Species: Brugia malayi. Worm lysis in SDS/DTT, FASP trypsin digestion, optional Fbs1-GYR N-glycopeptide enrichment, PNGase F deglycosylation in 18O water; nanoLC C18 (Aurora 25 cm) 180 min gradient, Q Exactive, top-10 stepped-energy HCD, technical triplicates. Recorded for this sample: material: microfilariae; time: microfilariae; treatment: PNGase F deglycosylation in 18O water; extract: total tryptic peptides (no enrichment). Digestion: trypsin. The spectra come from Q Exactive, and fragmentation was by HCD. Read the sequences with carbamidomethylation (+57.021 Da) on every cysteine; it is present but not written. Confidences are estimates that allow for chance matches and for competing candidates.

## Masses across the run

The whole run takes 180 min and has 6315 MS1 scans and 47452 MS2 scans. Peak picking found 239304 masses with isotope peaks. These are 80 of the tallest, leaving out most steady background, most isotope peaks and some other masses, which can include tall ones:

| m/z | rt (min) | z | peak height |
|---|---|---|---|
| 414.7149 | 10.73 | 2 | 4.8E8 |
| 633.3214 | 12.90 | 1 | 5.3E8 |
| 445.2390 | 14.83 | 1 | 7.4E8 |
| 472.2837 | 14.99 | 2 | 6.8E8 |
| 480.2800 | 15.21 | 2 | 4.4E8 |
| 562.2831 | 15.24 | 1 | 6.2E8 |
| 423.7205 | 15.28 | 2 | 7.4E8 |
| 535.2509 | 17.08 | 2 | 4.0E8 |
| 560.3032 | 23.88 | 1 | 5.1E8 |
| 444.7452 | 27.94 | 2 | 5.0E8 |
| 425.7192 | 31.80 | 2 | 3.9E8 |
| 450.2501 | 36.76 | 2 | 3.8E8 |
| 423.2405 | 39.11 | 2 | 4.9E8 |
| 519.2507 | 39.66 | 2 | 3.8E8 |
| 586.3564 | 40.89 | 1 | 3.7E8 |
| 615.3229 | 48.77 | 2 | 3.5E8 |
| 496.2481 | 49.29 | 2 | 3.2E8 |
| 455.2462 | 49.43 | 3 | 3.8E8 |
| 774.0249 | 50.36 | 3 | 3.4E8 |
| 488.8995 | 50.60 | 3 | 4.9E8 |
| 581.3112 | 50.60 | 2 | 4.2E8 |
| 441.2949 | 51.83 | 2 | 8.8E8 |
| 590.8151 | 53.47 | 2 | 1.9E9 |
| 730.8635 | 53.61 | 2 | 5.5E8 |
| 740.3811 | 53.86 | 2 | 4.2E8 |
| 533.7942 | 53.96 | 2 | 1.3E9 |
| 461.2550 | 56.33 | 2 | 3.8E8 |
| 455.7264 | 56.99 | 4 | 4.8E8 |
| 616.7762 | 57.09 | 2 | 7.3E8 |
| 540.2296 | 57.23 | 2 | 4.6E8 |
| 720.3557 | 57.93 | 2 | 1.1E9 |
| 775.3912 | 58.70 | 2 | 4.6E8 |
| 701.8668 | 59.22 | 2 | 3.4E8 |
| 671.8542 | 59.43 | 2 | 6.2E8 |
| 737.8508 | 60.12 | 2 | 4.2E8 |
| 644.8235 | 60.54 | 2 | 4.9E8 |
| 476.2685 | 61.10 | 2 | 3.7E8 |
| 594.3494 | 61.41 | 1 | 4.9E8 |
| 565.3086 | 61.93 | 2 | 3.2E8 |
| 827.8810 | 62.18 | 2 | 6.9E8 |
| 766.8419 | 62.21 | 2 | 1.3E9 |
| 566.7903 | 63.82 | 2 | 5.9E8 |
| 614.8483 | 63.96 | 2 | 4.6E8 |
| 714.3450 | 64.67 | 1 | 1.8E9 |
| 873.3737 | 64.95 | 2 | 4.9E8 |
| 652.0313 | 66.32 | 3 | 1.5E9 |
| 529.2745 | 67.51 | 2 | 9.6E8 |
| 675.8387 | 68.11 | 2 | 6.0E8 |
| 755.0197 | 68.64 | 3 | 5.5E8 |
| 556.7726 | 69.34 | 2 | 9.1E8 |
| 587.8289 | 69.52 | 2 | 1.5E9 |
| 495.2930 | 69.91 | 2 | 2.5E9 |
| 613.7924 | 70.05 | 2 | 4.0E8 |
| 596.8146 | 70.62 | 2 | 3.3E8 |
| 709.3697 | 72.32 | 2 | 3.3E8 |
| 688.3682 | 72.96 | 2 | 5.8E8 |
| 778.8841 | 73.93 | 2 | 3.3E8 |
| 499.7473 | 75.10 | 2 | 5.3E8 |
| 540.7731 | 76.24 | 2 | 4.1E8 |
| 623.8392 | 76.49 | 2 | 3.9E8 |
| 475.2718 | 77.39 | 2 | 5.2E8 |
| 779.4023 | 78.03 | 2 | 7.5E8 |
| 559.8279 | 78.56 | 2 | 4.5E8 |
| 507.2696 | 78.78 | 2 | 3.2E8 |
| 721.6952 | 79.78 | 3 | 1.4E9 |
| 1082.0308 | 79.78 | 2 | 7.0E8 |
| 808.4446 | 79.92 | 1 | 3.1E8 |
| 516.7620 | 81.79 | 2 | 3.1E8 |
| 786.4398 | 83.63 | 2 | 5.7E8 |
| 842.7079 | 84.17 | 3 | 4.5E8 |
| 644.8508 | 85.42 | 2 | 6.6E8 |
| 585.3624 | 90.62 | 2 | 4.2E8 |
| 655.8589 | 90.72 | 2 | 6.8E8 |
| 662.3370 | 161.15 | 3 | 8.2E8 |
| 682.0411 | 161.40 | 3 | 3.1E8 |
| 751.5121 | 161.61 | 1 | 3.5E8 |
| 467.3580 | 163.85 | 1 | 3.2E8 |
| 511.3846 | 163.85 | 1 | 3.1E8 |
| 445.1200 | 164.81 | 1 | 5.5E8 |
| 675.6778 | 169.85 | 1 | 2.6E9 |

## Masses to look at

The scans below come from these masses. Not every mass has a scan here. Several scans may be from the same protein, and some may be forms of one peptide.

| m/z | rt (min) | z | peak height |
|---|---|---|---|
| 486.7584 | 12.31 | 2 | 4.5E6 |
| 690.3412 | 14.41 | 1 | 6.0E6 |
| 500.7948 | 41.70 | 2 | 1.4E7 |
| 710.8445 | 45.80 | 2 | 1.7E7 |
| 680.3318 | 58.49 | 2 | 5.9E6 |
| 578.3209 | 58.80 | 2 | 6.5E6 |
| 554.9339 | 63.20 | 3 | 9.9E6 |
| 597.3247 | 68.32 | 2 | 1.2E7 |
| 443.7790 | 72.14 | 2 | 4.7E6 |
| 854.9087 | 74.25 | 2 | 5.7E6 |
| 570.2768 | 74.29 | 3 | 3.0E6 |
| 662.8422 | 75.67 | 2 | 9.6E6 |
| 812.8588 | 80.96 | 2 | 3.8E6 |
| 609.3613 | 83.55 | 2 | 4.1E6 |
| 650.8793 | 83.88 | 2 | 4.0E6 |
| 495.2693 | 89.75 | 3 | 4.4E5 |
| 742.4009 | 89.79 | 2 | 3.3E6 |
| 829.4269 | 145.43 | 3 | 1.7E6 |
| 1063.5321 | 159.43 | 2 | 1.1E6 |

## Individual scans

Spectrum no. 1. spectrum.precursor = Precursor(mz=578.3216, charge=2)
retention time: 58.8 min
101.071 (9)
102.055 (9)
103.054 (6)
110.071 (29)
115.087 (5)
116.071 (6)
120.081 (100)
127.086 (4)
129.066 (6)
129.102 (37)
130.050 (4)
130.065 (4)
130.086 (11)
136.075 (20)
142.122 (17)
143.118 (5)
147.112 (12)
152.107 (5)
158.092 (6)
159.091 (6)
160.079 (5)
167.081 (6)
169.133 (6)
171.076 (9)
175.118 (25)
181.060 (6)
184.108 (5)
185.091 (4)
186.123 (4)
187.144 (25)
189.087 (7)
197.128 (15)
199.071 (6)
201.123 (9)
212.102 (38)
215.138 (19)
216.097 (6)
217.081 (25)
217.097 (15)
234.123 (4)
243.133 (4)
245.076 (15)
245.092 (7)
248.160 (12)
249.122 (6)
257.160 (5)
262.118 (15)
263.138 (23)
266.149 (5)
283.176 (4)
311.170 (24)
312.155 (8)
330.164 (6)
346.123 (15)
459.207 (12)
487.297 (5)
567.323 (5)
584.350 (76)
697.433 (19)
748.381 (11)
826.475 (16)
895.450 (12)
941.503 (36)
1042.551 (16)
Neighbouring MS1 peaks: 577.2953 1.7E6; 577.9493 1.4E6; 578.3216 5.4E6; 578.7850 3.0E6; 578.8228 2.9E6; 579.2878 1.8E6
Peak annotations: 175.118 -> y1 +R, 487.297 -> y4 +NVV, 584.350 -> y5 +P, 697.433 -> y6 +L, 826.475 -> y7 +E, 941.503 -> y8 +D, 1042.551 -> y9 +T, 215.138 -> b2 +IT, 330.164 -> b3 +D, 459.207 -> b4 +E, 158.092 -> y1-NH3, 257.160 -> y2-NH3, 567.323 -> y5-NH3, 197.128 -> b2-H2O, 312.155 -> b3-H2O, 187.144 -> a2, 311.170 -> int(PNV), 346.123 -> int(TDE), 102.055 -> imm(E)
Possible identities:
#1 ITDELPNVVR: near certain

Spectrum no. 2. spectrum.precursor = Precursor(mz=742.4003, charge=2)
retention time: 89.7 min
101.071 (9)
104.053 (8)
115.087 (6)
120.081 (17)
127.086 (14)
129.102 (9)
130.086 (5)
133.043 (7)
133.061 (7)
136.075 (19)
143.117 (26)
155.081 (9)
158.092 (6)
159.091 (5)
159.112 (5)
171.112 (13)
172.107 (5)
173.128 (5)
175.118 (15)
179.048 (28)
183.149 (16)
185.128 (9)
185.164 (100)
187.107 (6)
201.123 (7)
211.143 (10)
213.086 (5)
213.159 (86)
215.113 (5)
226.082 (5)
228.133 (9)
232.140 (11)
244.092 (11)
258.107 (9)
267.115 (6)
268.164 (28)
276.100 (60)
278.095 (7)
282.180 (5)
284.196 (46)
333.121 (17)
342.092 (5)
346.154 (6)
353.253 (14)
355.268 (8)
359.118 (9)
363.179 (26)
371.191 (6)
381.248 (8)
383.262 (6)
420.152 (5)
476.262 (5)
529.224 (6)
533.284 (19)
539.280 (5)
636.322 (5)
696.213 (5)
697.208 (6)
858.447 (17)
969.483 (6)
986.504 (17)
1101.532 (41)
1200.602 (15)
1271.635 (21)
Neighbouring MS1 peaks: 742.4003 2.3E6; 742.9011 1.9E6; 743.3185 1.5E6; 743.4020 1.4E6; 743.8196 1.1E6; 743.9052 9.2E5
Peak annotations: 175.118 -> y1 +R, 232.140 -> y2 +G, 363.179 -> y3 +M, 476.262 -> y4 +I, 533.284 -> y5 +G, 858.447 -> y8 +DPL, 986.504 -> y9 +Q, 1101.532 -> y10 +D, 1200.602 -> y11 +V, 1271.635 -> y12 +A, 636.322 -> y12++, 213.159 -> b2 +VI, 284.196 -> b3 +A, 383.262 -> b4 +V, 158.092 -> y1-NH3, 215.113 -> y2-NH3, 346.154 -> y3-NH3, 969.483 -> y9-NH3, 185.164 -> a2, 355.268 -> a4, 143.117 -> int(AV-CO), 171.112 -> int(AV), 183.149 -> int(PL-CO), 185.128 -> int(IA), 211.143 -> int(PL), 213.086 -> int(DP), 244.092 -> int(DQ), 268.164 -> int(PLG), 359.118 -> int(DQD), 381.248 -> int(PLGI), 101.071 -> imm(Q), 104.053 -> imm(M)
Possible identities:
#1 VIAVDQDPLGIMGR: near certain

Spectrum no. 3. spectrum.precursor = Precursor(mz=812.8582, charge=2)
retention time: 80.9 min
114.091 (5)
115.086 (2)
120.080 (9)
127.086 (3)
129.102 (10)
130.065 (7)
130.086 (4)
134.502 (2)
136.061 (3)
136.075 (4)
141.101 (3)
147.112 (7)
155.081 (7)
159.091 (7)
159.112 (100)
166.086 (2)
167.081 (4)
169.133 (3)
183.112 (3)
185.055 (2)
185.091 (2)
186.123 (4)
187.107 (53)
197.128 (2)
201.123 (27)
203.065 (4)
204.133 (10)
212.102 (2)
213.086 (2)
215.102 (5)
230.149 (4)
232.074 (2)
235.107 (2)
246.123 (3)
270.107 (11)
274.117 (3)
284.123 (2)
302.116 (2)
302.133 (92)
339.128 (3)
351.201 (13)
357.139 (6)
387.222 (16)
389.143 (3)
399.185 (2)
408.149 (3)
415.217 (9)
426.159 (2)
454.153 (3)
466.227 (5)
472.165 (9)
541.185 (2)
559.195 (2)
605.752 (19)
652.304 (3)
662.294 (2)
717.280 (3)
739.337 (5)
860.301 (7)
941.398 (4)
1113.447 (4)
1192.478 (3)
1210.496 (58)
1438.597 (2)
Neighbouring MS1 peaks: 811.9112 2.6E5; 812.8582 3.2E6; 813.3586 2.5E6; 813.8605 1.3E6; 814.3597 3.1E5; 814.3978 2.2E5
Peak annotations: 147.112 -> y1 +K, 204.133 -> y2 +G, 351.201 -> y3 +F, 466.227 -> y4 +D, 652.304 -> y5 +W, 739.337 -> y6 +S, 941.398 -> y8 +SD, 1113.447 -> y10 +GD, 1210.496 -> y11 +P, 605.752 -> y11++, 662.294 -> y12++ +I, 1438.597 -> y13 +D, 187.107 -> b2 +SV, 302.133 -> b3 +D, 415.217 -> b4 +I, 129.102 -> y1-H2O, 130.086 -> y1-NH3, 186.123 -> y2-H2O, 1192.478 -> y11-H2O, 284.123 -> b3-H2O, 159.112 -> a2, 387.222 -> a4, 127.086 -> int(PG-CO), 155.081 -> int(PG), 185.055 -> int(DS-H2O), 203.065 -> int(DS), 215.102 -> int(VD), 246.123 -> int(SW-CO), 270.107 -> int(PGD), 274.117 -> int(SW), 357.139 -> int(PGDS), 389.143 -> int(DSW), 472.165 -> int(PGDSD), 559.195 -> int(PGDSDS), 120.080 -> imm(F), 159.091 -> imm(W)
Possible identities:
#1 SVDIPGDSDSWDFGK: near certain

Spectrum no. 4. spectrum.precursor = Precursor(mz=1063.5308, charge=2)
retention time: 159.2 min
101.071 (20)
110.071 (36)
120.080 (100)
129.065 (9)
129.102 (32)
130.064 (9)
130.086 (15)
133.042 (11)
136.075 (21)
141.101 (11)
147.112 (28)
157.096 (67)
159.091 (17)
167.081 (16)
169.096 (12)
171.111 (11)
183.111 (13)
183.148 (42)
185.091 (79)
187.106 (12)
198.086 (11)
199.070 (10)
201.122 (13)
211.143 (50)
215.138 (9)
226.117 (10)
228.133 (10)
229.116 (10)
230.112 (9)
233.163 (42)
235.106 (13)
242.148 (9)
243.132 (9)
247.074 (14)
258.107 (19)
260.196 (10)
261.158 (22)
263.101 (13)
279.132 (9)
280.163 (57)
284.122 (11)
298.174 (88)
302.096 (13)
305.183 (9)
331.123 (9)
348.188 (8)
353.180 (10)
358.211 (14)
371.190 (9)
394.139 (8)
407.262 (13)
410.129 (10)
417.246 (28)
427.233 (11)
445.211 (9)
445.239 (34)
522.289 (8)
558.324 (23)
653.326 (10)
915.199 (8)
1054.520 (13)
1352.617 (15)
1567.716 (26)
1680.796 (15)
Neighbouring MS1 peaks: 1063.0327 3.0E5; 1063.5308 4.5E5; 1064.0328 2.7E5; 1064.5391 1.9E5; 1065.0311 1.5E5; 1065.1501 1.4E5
Peak annotations: 147.112 -> y1 +K, 260.196 -> y2 +I, 407.262 -> y3 +F, 522.289 -> y4 +D, 653.326 -> y5 +M, 1352.617 -> y11, 1567.716 -> y14 +GSA, 1680.796 -> y15 +L, 185.091 -> b2 +SP, 298.174 -> b3 +L, 445.239 -> b4 +F, 558.324 -> b5 +L, 129.102 -> y1-H2O, 130.086 -> y1-NH3, 167.081 -> b2-H2O, 280.163 -> b3-H2O, 427.233 -> b4-H2O, 157.096 -> a2, 417.246 -> a4, 1054.520 -> precursor-NH3++, 171.111 -> int(LG), 183.148 -> int(PL-CO), 211.143 -> int(PL), 215.138 -> int(EL-CO), 228.133 -> int(VQ), 230.112 -> int(QE-CO), 233.163 -> int(LF-CO), 235.106 -> int(DF-CO), 243.132 -> int(EL), 247.074 -> int(MD), 258.107 -> int(QE), 261.158 -> int(LF), 263.101 -> int(DF), 302.096 -> int(ADD), 331.123 -> int(GSAD), 353.180 -> int(QEL-H2O), 358.211 -> int(PLF), 371.190 -> int(QEL), 394.139 -> int(MDF), 101.071 -> imm(Q), 120.080 -> imm(F)
Possible identities:
#1 SPLFLGSADDVQELMDFIK selected as M+1: near certain

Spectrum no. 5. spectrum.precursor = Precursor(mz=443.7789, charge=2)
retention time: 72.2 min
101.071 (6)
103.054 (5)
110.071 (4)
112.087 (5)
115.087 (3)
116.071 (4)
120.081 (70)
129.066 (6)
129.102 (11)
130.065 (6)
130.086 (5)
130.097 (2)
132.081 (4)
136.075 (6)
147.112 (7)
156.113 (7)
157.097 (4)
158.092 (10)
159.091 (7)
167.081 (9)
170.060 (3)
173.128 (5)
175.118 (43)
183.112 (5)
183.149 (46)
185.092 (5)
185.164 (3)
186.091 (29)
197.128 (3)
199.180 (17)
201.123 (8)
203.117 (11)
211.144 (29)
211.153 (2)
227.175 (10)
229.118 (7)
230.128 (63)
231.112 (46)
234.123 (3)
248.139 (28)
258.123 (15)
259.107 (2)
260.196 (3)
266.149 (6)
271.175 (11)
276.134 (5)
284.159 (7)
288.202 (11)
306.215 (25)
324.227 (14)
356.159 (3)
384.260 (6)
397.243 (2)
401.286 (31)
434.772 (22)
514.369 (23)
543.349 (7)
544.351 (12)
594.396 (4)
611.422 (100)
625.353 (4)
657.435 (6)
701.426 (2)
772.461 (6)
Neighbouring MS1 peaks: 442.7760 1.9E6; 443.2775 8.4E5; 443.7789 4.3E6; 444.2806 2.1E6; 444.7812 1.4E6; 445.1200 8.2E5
Peak annotations: 175.118 -> y1 +R, 288.202 -> y2 +I, 401.286 -> y3 +L, 514.369 -> y4 +I, 611.422 -> y5 +P, 306.215 -> y5++, 276.134 -> b2 +QF, 158.092 -> y1-NH3, 271.175 -> y2-NH3, 384.260 -> y3-NH3, 594.396 -> y5-NH3, 258.123 -> b2-H2O, 259.107 -> b2-NH3, 356.159 -> b3-NH3, 101.071 -> a1, 248.139 -> a2, 434.772 -> precursor-H2O++, 183.149 -> int(PI-CO), 199.180 -> int(IL-CO), 211.144 -> int(PI), 227.175 -> int(IL), 324.227 -> int(PIL), 112.087 -> imm(R-NH3), 120.081 -> imm(F)
Possible identities:
#1 QFPILIR: very likely

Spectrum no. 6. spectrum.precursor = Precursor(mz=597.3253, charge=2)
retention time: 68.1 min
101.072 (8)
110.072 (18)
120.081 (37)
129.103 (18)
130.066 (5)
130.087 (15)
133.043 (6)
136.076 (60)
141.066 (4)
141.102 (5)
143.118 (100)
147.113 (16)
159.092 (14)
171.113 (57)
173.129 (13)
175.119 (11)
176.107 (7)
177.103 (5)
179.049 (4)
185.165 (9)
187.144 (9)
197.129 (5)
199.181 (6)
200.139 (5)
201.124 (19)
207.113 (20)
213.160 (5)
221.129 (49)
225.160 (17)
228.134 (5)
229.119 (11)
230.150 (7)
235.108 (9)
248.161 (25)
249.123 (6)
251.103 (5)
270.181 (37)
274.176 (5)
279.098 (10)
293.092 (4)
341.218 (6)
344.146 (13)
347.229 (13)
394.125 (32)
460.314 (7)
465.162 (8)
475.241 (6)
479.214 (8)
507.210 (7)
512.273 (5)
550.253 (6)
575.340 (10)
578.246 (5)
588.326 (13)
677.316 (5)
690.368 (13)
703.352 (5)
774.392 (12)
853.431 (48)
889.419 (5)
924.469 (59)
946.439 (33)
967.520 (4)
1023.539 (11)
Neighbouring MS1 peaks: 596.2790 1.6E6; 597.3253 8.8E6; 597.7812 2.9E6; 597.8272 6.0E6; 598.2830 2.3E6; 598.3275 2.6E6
Peak annotations: 147.113 -> y1 +K, 248.161 -> y2 +T, 347.229 -> y3 +V, 460.314 -> y4 +L, 575.340 -> y5 +D, 690.368 -> y6 +D, 853.431 -> y7 +Y, 924.469 -> y8 +A, 1023.539 -> y9 +V, 512.273 -> y9++, 171.113 -> b2 +GL, 270.181 -> b3 +V, 341.218 -> b4 +A, 129.103 -> y1-H2O, 130.087 -> y1-NH3, 230.150 -> y2-H2O, 143.118 -> a2, 173.129 -> int(VT-CO), 185.165 -> int(LV-CO), 201.124 -> int(VT), 207.113 -> int(AY-CO), 213.160 -> int(LV), 229.119 -> int(DL), 235.108 -> int(AY), 251.103 -> int(YD-CO), 279.098 -> int(YD), 344.146 -> int(DDL), 394.125 -> int(YDD), 465.162 -> int(AYDD), 507.210 -> int(YDDL), 136.076 -> imm(Y)
Possible identities:
#1 GLVAYDDLVTK: near certain

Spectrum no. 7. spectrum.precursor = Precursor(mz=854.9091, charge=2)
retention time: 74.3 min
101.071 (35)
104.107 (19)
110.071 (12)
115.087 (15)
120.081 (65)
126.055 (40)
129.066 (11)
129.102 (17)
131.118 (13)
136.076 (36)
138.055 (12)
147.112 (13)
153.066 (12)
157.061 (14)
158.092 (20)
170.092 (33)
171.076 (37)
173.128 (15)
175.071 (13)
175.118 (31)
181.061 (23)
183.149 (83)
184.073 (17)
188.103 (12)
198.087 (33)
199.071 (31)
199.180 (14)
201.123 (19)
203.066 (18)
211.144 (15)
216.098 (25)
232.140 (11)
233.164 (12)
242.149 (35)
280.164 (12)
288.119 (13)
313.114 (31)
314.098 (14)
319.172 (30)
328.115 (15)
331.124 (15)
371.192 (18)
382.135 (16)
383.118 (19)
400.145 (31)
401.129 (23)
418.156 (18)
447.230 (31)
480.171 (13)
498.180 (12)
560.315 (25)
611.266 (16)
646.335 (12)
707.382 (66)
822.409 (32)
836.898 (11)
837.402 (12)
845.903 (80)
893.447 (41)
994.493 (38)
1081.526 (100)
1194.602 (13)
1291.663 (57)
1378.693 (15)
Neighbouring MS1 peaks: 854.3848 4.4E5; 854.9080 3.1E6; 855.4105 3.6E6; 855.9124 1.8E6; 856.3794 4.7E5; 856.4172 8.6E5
Peak annotations: 175.118 -> y1 +R, 232.140 -> y2 +G, 319.172 -> y3 +S, 447.230 -> y4 +Q, 560.315 -> y5 +L, 707.382 -> y6 +F, 822.409 -> y7 +D, 893.447 -> y8 +A, 994.493 -> y9 +T, 1081.526 -> y10 +S, 1194.602 -> y11 +I, 1291.663 -> y12 +P, 646.335 -> y12++, 1378.693 -> y13 +S, 216.098 -> b2 +QS, 331.124 -> b3 +D, 418.156 -> b4 +S, 158.092 -> y1-NH3, 198.087 -> b2-H2O, 199.071 -> b2-NH3, 313.114 -> b3-H2O, 314.098 -> b3-NH3, 400.145 -> b4-H2O, 401.129 -> b4-NH3, 498.180 -> b5-NH3, 611.266 -> b6-NH3, 101.071 -> a1, 188.103 -> a2, 845.903 -> precursor-H2O++, 173.128 -> int(IS-CO), 175.071 -> int(SD-CO), 183.149 -> int(PI-CO), 201.123 -> int(IS), 203.066 -> int(SD), 211.144 -> int(PI), 242.149 -> int(LQ), 288.119 -> int(TAD), 120.081 -> imm(F)
Possible identities:
#1 QSDSPISTADFLQSGR: near certain

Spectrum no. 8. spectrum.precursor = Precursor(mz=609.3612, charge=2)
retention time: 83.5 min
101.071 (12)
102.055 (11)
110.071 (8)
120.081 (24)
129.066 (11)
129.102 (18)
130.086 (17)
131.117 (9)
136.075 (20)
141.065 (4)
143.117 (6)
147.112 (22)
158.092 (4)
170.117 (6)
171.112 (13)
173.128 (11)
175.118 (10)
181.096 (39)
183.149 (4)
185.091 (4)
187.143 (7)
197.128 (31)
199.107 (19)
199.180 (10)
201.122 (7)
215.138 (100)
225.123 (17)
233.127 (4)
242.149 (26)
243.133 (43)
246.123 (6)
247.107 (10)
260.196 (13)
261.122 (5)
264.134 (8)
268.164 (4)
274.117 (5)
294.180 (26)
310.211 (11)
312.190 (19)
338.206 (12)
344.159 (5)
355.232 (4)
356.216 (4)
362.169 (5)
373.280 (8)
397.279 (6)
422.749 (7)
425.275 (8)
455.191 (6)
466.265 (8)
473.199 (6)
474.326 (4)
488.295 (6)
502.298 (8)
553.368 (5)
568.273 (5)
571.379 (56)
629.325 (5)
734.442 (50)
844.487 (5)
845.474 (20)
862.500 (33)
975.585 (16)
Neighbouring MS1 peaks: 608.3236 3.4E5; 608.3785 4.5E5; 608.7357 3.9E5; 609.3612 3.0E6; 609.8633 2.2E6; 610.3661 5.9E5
Peak annotations: 147.112 -> y1 +K, 260.196 -> y2 +L, 373.280 -> y3 +L, 474.326 -> y4 +T, 571.379 -> y5 +P, 734.442 -> y6 +Y, 862.500 -> y7 +Q, 975.585 -> y8 +I, 488.295 -> y8++, 243.133 -> b2 +EL, 356.216 -> b3 +I, 129.102 -> y1-H2O, 130.086 -> y1-NH3, 553.368 -> y5-H2O, 844.487 -> y7-H2O, 845.474 -> y7-NH3, 422.749 -> y7-H2O++, 225.123 -> b2-H2O, 338.206 -> b3-H2O, 466.265 -> b4-H2O, 629.325 -> b5-H2O, 102.055 -> a1, 215.138 -> a2, 171.112 -> int(PT-CO), 181.096 -> int(PT-H2O), 199.107 -> int(PT), 233.127 -> int(YP-CO), 242.149 -> int(IQ), 261.122 -> int(YP), 294.180 -> int(PTL-H2O), 312.190 -> int(PTL), 344.159 -> int(YPT-H2O), 355.232 -> int(LIQ), 362.169 -> int(YPT), 425.275 -> int(PTLL), 101.071 -> imm(Q), 136.075 -> imm(Y)
Possible identities:
#1 ELIQYPTLLK: near certain

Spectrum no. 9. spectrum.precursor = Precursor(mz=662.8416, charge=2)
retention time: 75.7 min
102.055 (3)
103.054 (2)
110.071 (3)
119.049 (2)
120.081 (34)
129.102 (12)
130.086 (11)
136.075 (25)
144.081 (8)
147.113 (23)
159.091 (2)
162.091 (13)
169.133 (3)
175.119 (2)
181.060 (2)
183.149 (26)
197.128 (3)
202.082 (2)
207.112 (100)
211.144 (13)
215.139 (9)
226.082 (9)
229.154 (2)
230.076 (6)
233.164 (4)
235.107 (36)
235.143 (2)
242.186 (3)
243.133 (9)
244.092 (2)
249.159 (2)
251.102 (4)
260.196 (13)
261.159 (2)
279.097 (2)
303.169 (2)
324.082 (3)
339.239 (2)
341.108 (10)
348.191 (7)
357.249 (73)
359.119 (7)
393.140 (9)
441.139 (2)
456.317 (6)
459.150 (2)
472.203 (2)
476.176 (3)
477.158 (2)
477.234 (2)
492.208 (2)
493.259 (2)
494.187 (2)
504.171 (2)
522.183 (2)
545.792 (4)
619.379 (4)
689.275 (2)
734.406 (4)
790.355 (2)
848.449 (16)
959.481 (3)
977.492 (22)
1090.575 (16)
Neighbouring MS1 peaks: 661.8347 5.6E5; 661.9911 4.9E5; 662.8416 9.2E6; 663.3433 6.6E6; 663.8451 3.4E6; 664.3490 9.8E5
Peak annotations: 147.113 -> y1 +K, 260.196 -> y2 +L, 357.249 -> y3 +P, 456.317 -> y4 +V, 619.379 -> y5 +Y, 734.406 -> y6 +D, 848.449 -> y7 +N, 977.492 -> y8 +E, 1090.575 -> y9 +I, 545.792 -> y9++, 235.107 -> b2 +SF, 348.191 -> b3 +I, 477.234 -> b4 +E, 129.102 -> y1-H2O, 130.086 -> y1-NH3, 242.186 -> y2-H2O, 339.239 -> y3-H2O, 959.481 -> y8-H2O, 689.275 -> b6-NH3, 207.112 -> a2, 169.133 -> int(VP-CO), 183.149 -> int(PL-CO), 197.128 -> int(VP), 202.082 -> int(ND-CO), 211.144 -> int(PL), 215.139 -> int(IE-CO), 226.082 -> int(EN-H2O), 230.076 -> int(ND), 233.164 -> int(FI-CO), 243.133 -> int(IE), 244.092 -> int(EN), 251.102 -> int(DY-CO), 261.159 -> int(FI), 279.097 -> int(DY), 341.108 -> int(END-H2O), 359.119 -> int(END), 393.140 -> int(NDY), 472.203 -> int(IEND), 492.208 -> int(NDYV), 522.183 -> int(ENDY), 102.055 -> imm(E), 120.081 -> imm(F), 136.075 -> imm(Y)
Possible identities:
#1 SFIENDYVPLK: near certain

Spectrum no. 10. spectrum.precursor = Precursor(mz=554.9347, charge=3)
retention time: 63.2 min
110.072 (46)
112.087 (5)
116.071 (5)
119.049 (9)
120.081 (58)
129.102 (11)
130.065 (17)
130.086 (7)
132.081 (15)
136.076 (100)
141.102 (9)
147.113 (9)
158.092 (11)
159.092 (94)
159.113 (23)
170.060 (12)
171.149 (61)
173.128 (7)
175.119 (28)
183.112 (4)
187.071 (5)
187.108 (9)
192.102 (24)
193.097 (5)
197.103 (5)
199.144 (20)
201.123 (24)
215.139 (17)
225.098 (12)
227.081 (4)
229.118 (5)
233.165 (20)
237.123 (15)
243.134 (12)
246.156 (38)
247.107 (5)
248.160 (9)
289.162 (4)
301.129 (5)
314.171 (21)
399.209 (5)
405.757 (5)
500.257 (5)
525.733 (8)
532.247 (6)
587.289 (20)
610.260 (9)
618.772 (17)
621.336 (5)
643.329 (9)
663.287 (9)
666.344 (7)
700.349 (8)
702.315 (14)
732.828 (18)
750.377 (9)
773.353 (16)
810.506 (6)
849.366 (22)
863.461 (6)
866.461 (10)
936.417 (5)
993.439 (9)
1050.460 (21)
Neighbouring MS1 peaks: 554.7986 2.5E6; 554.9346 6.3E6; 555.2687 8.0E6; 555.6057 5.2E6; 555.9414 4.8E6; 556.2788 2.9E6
Peak annotations: 175.119 -> y1 +R, 399.209 -> y3 +SH, 500.257 -> y4 +T, 587.289 -> y5 +S, 702.315 -> y6 +D, 773.353 -> y7 +A, 936.417 -> y8 +Y, 993.439 -> y9 +G, 1050.460 -> y10 +G, 525.733 -> y10++, 618.772 -> y11++ +W, 732.828 -> y13++ +DL, 199.144 -> b2 +VV, 314.171 -> b3 +D, 158.092 -> y1-NH3, 610.260 -> y11-NH3++, 171.149 -> a2, 187.071 -> int(AD), 197.103 -> int(SH-CO), 201.123 -> int(DL-CO), 225.098 -> int(SH), 229.118 -> int(DL), 301.129 -> int(WGG), 110.072 -> imm(H), 112.087 -> imm(R-NH3), 136.076 -> imm(Y), 159.092 -> imm(W)
Possible identities:
#1 VVDLWGGYADSTSHR: near certain

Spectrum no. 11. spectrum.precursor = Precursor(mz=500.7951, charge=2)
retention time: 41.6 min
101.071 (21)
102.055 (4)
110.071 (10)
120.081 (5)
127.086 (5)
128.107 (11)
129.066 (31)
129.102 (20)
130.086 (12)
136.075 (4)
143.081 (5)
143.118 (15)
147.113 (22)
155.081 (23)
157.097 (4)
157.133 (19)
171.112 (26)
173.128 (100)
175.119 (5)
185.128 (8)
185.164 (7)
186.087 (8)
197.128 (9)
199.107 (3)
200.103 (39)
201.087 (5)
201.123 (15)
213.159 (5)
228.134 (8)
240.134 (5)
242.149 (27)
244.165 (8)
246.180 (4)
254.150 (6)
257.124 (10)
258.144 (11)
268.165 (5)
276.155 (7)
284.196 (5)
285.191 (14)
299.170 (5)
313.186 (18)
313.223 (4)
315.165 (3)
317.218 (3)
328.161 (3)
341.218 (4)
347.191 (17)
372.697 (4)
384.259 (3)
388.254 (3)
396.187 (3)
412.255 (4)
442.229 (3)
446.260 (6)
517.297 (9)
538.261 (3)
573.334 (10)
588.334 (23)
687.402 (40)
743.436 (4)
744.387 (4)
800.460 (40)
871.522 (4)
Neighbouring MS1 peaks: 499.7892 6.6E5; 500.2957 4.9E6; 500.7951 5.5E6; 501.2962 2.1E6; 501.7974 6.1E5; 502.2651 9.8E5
Peak annotations: 147.113 -> y1 +K, 246.180 -> y2 +V, 317.218 -> y3 +A, 388.254 -> y4 +A, 573.334 -> y6 +AN, 743.436 -> y8 +GI, 800.460 -> y9 +G, 201.123 -> b2 +SI, 258.144 -> b3 +G, 315.165 -> b4 +G, 129.102 -> y1-H2O, 130.086 -> y1-NH3, 240.134 -> b3-H2O, 173.128 -> a2, 228.134 -> int(IGG), 242.149 -> int(GIA), 257.124 -> int(ANA), 299.170 -> int(IAN), 328.161 -> int(ANAA), 341.218 -> int(IGGI)
Possible identities:
#1 SIGGIANAAVK: near certain
Probably mixed in: GAAIVAAVAEK, 2+, precursor 500.30. Ions: 129.066 -> b2, 200.103 -> b3, 276.155 -> y2, 313.186 -> b4, 347.191 -> y3, 412.255 -> b5, 446.260 -> y4, 517.297 -> y5, 588.334 -> y6, 687.402 -> y7, 871.522 -> y9

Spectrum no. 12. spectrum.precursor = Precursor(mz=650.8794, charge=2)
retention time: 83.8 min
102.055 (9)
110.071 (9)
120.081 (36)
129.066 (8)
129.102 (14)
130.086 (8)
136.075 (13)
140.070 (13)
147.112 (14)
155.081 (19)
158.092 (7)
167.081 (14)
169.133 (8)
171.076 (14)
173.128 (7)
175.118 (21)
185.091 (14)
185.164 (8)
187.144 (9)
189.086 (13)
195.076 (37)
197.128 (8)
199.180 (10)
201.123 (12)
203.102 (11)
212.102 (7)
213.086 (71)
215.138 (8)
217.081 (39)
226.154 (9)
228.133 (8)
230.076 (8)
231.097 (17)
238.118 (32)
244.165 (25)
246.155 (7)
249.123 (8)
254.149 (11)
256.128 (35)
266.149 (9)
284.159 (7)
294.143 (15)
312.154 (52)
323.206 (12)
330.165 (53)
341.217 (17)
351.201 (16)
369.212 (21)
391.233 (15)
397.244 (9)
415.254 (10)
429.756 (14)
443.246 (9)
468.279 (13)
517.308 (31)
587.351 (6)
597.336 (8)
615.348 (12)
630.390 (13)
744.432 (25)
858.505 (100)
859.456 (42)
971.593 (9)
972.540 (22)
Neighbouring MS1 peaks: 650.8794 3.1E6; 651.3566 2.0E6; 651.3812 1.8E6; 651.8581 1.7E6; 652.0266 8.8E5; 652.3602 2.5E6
Peak annotations: 147.112 -> y1 +K, 244.165 -> y2 +P, 391.233 -> y3 +F, 858.505 -> y8, 429.756 -> y8++, 971.593 -> y9 +I, 231.097 -> b2 +ET, 330.165 -> b3 +V, 443.246 -> b4 +I, 129.102 -> y1-H2O, 130.086 -> y1-NH3, 226.154 -> y2-H2O, 744.432 -> y7-NH3, 213.086 -> b2-H2O, 312.154 -> b3-H2O, 102.055 -> a1, 203.102 -> a2, 415.254 -> a4, 155.081 -> int(PG), 173.128 -> int(TV-CO), 187.144 -> int(TI-CO), 197.128 -> int(TI-H2O), 201.123 -> int(TV), 215.138 -> int(TI), 238.118 -> int(PGT-H2O), 256.128 -> int(PGT), 369.212 -> int(IPGT), 468.279 -> int(PGTIV), 615.348 -> int(PGTIVF), 120.081 -> imm(F)
Possible identities:
#1 ETVIPGTIVFPK: near certain

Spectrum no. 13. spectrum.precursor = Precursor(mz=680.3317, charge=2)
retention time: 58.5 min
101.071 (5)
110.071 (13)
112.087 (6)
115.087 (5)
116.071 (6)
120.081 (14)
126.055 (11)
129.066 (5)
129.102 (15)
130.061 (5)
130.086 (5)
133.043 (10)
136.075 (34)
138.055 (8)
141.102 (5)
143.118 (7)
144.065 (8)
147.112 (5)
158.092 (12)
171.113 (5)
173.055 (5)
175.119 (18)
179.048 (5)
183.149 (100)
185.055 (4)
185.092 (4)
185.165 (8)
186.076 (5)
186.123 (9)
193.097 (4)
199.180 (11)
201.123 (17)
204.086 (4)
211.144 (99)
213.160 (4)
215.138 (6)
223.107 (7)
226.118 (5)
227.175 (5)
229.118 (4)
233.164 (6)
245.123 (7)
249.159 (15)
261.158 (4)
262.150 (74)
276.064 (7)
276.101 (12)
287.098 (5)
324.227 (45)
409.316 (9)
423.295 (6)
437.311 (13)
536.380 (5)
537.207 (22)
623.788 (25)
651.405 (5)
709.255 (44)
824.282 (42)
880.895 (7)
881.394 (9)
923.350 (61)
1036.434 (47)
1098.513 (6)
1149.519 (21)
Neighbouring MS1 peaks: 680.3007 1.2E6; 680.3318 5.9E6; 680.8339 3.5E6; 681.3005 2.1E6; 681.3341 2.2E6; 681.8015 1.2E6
Peak annotations: 175.119 -> y1 +R, 262.150 -> y2 +S, 537.207 -> y4 +CD, 709.255 -> y6 +GD, 824.282 -> y7 +D, 923.350 -> y8 +V, 1036.434 -> y9 +I, 1149.519 -> y10 +I, 623.788 -> y11++ +P, 211.144 -> b2 +LP, 324.227 -> b3 +I, 437.311 -> b4 +I, 536.380 -> b5 +V, 651.405 -> b6 +D, 1098.513 -> b10, 158.092 -> y1-NH3, 245.123 -> y2-NH3, 183.149 -> a2, 409.316 -> a4, 173.055 -> int(DG), 185.165 -> int(IV-CO), 199.180 -> int(II-CO), 213.160 -> int(IV), 227.175 -> int(II), 276.064 -> int(DC), 423.295 -> int(PIIV), 112.087 -> imm(R-NH3), 133.043 -> imm(C(cam))
Possible identities:
#1 LPIIVDGDCDSR: near certain

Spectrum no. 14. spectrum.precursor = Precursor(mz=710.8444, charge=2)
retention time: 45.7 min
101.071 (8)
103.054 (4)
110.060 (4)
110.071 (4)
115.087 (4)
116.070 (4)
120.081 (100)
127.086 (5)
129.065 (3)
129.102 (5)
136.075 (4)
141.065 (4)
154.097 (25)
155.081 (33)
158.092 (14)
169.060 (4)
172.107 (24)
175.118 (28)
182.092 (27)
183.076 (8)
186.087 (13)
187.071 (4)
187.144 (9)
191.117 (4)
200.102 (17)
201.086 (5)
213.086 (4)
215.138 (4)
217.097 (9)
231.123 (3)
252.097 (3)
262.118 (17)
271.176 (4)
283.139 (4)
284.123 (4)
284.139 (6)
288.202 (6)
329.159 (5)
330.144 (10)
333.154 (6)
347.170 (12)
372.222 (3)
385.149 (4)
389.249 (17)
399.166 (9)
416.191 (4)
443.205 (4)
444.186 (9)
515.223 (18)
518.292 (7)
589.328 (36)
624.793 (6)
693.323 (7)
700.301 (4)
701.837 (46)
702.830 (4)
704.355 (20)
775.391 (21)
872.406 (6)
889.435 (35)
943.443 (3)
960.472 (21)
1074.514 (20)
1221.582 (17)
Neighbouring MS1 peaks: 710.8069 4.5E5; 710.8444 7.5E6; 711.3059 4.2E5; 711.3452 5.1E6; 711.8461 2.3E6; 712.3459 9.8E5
Peak annotations: nothing assigned
Possible identities: no peptide assigned

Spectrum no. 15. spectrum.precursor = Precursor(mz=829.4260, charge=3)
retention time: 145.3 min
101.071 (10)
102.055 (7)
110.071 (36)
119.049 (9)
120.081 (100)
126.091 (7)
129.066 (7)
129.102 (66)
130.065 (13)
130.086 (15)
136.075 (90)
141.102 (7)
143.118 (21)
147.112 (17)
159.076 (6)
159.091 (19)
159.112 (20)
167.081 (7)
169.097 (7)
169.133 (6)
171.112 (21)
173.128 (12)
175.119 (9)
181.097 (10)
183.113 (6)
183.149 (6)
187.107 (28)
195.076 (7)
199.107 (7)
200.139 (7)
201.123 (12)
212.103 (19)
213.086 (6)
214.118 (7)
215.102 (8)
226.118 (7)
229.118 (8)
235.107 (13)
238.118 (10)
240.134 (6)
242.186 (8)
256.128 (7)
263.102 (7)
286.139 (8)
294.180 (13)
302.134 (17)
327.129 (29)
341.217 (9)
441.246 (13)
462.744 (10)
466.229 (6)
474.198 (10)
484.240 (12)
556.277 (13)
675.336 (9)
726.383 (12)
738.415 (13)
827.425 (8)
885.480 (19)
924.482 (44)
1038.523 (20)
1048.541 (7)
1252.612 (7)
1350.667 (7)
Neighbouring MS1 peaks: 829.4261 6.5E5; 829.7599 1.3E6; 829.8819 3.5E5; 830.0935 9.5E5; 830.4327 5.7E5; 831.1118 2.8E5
Peak annotations: 147.112 -> y1 +K, 294.180 -> y2 +F, 441.246 -> y3 +F, 556.277 -> y4 +D, 726.383 -> y6 +GI, 827.425 -> y7 +T, 924.482 -> y8 +P, 462.744 -> y8++, 1038.523 -> y9 +N, 1252.612 -> y11 +DV, 171.112 -> b2 +GL, 738.415 -> b7, 885.480 -> b8 +F, 1048.541 -> b9 +Y, 675.336 -> b12++ +SVD, 129.102 -> y1-H2O, 130.086 -> y1-NH3, 143.118 -> a2, 159.076 -> int(TG), 159.112 -> int(SV-CO), 169.097 -> int(SV-H2O), 181.097 -> int(PT-H2O), 187.107 -> int(SV), 199.107 -> int(PT), 201.123 -> int(ID-CO), 212.103 -> int(PN), 214.118 -> int(VN), 215.102 -> int(VD), 229.118 -> int(ID), 235.107 -> int(DF-CO), 238.118 -> int(PTG-H2O), 242.186 -> int(LK), 256.128 -> int(PTG), 263.102 -> int(DF), 286.139 -> int(GID), 302.134 -> int(SVD), 327.129 -> int(PND), 474.198 -> int(PNDF), 484.240 -> int(PTGID), 120.081 -> imm(F), 136.075 -> imm(Y)
Possible identities:
#1 GLLKPNDFYSVDVNPTGIDFFK: near certain

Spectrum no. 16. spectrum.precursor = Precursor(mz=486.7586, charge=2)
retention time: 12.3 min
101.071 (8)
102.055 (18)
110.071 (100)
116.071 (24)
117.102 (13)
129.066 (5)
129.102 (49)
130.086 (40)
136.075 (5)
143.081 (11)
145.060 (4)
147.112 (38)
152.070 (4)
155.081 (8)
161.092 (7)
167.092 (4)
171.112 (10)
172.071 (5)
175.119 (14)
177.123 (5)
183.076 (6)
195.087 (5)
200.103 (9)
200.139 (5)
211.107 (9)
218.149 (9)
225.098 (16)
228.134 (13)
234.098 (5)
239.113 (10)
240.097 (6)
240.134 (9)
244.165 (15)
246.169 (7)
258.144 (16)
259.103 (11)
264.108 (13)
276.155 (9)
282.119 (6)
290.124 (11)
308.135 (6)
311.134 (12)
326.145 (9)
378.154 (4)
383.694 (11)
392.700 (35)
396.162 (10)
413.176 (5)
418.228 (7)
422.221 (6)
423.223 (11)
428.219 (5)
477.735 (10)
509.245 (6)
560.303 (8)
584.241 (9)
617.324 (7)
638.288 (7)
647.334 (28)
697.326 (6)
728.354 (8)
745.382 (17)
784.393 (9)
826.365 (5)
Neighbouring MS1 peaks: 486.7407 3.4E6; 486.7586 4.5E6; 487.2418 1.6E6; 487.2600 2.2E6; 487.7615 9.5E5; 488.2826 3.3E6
Peak annotations: 147.112 -> y1 +K, 218.149 -> y2 +A, 418.228 -> y4 +AE, 617.324 -> y6 +AQ, 745.382 -> y7 +Q, 228.134 -> b2 +VQ, 129.102 -> y1-H2O, 130.086 -> y1-NH3, 728.354 -> y7-NH3, 428.219 -> y8-H2O++, 211.107 -> b2-NH3, 200.139 -> a2, 101.071 -> imm(Q), 102.055 -> imm(E)
Possible identities:
#1 VQQAQAEAK: near certain

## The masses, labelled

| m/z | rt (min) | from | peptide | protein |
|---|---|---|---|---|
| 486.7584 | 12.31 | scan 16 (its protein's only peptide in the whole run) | VQQAQAEAK | Bm6544 (A0A0I9N4S2) (rests on one peptide) |
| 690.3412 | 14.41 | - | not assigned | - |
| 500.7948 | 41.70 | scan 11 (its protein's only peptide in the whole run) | SIGGIANAAVK | Bm5405 (A0A1I9FZL0) (rests on one peptide) |
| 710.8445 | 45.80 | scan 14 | not assigned | - |
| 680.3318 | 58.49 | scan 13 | LPIIVDGDCDSR | Bma-lact-5 |
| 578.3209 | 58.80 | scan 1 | ITDELPNVVR | S-formylglutathione hydrolase (A0A0K0JP74) |
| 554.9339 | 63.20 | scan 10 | VVDLWGGYADSTSHR | Bma-lact-5 |
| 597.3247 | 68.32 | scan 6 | GLVAYDDLVTK | Bma-lact-5 |
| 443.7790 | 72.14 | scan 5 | QFPILIR | NADH dehydrogenase [ubiquinone] 1 alpha subcomplex subunit 2 (A0A0J9XKE0) |
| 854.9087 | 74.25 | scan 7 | QSDSPISTADFLQSGR | bma-fbp-1 |
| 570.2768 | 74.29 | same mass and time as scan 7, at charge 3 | QSDSPISTADFLQSGR | bma-fbp-1 |
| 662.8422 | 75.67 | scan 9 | SFIENDYVPLK | NADH dehydrogenase [ubiquinone] 1 alpha subcomplex subunit 2 (A0A0J9XKE0) |
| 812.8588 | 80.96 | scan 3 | SVDIPGDSDSWDFGK | S-formylglutathione hydrolase (A0A0K0JP74) |
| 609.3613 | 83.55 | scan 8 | ELIQYPTLLK | Bma-lact-5 |
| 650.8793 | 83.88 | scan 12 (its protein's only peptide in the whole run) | ETVIPGTIVFPK | Bm6179 (A0A0J9XVM0) (rests on one peptide) |
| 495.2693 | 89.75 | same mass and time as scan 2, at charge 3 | VIAVDQDPLGIMGR | bma-gana-1 |
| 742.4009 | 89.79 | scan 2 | VIAVDQDPLGIMGR | bma-gana-1 |
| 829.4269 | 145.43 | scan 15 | GLLKPNDFYSVDVNPTGIDFFK | bma-gana-1 |
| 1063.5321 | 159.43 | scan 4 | SPLFLGSADDVQELMDFIK selected as M+1 | bma-fbp-1 |

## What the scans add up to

- Scans 1 and 3: 2 peptides of S-formylglutathione hydrolase (Bm6684, A0A0K0JP74). These scans cover residues 89-103 and 126-135 of its 289 residues.
- Scans 2 and 15: 2 peptides of Alpha-galactosidase (bma-gana-1, A0A0K0JI77). These scans cover residues 303-316 and 385-406 of its 412 residues.
- Scans 4 and 7: 2 peptides of Fructose-1,6-bisphosphatase isozyme 2 (bma-fbp-1, A0A0H5S425). These scans cover residues 162-177 and 333-351 of its 355 residues.
- Scans 5 and 9: 2 peptides of NADH dehydrogenase [ubiquinone] 1 alpha subcomplex subunit 2 (Bm6962, A0A0J9XKE0). These scans cover residues 34-44 and 49-55 of its 99 residues.
- Scans 6, 8, 10 and 13: 4 peptides of Beta-lactamase family protein (Bma-lact-5, A0A4E9FBD5). These scans cover residues 4-15, 47-61, 90-100 and 227-236 of its 453 residues.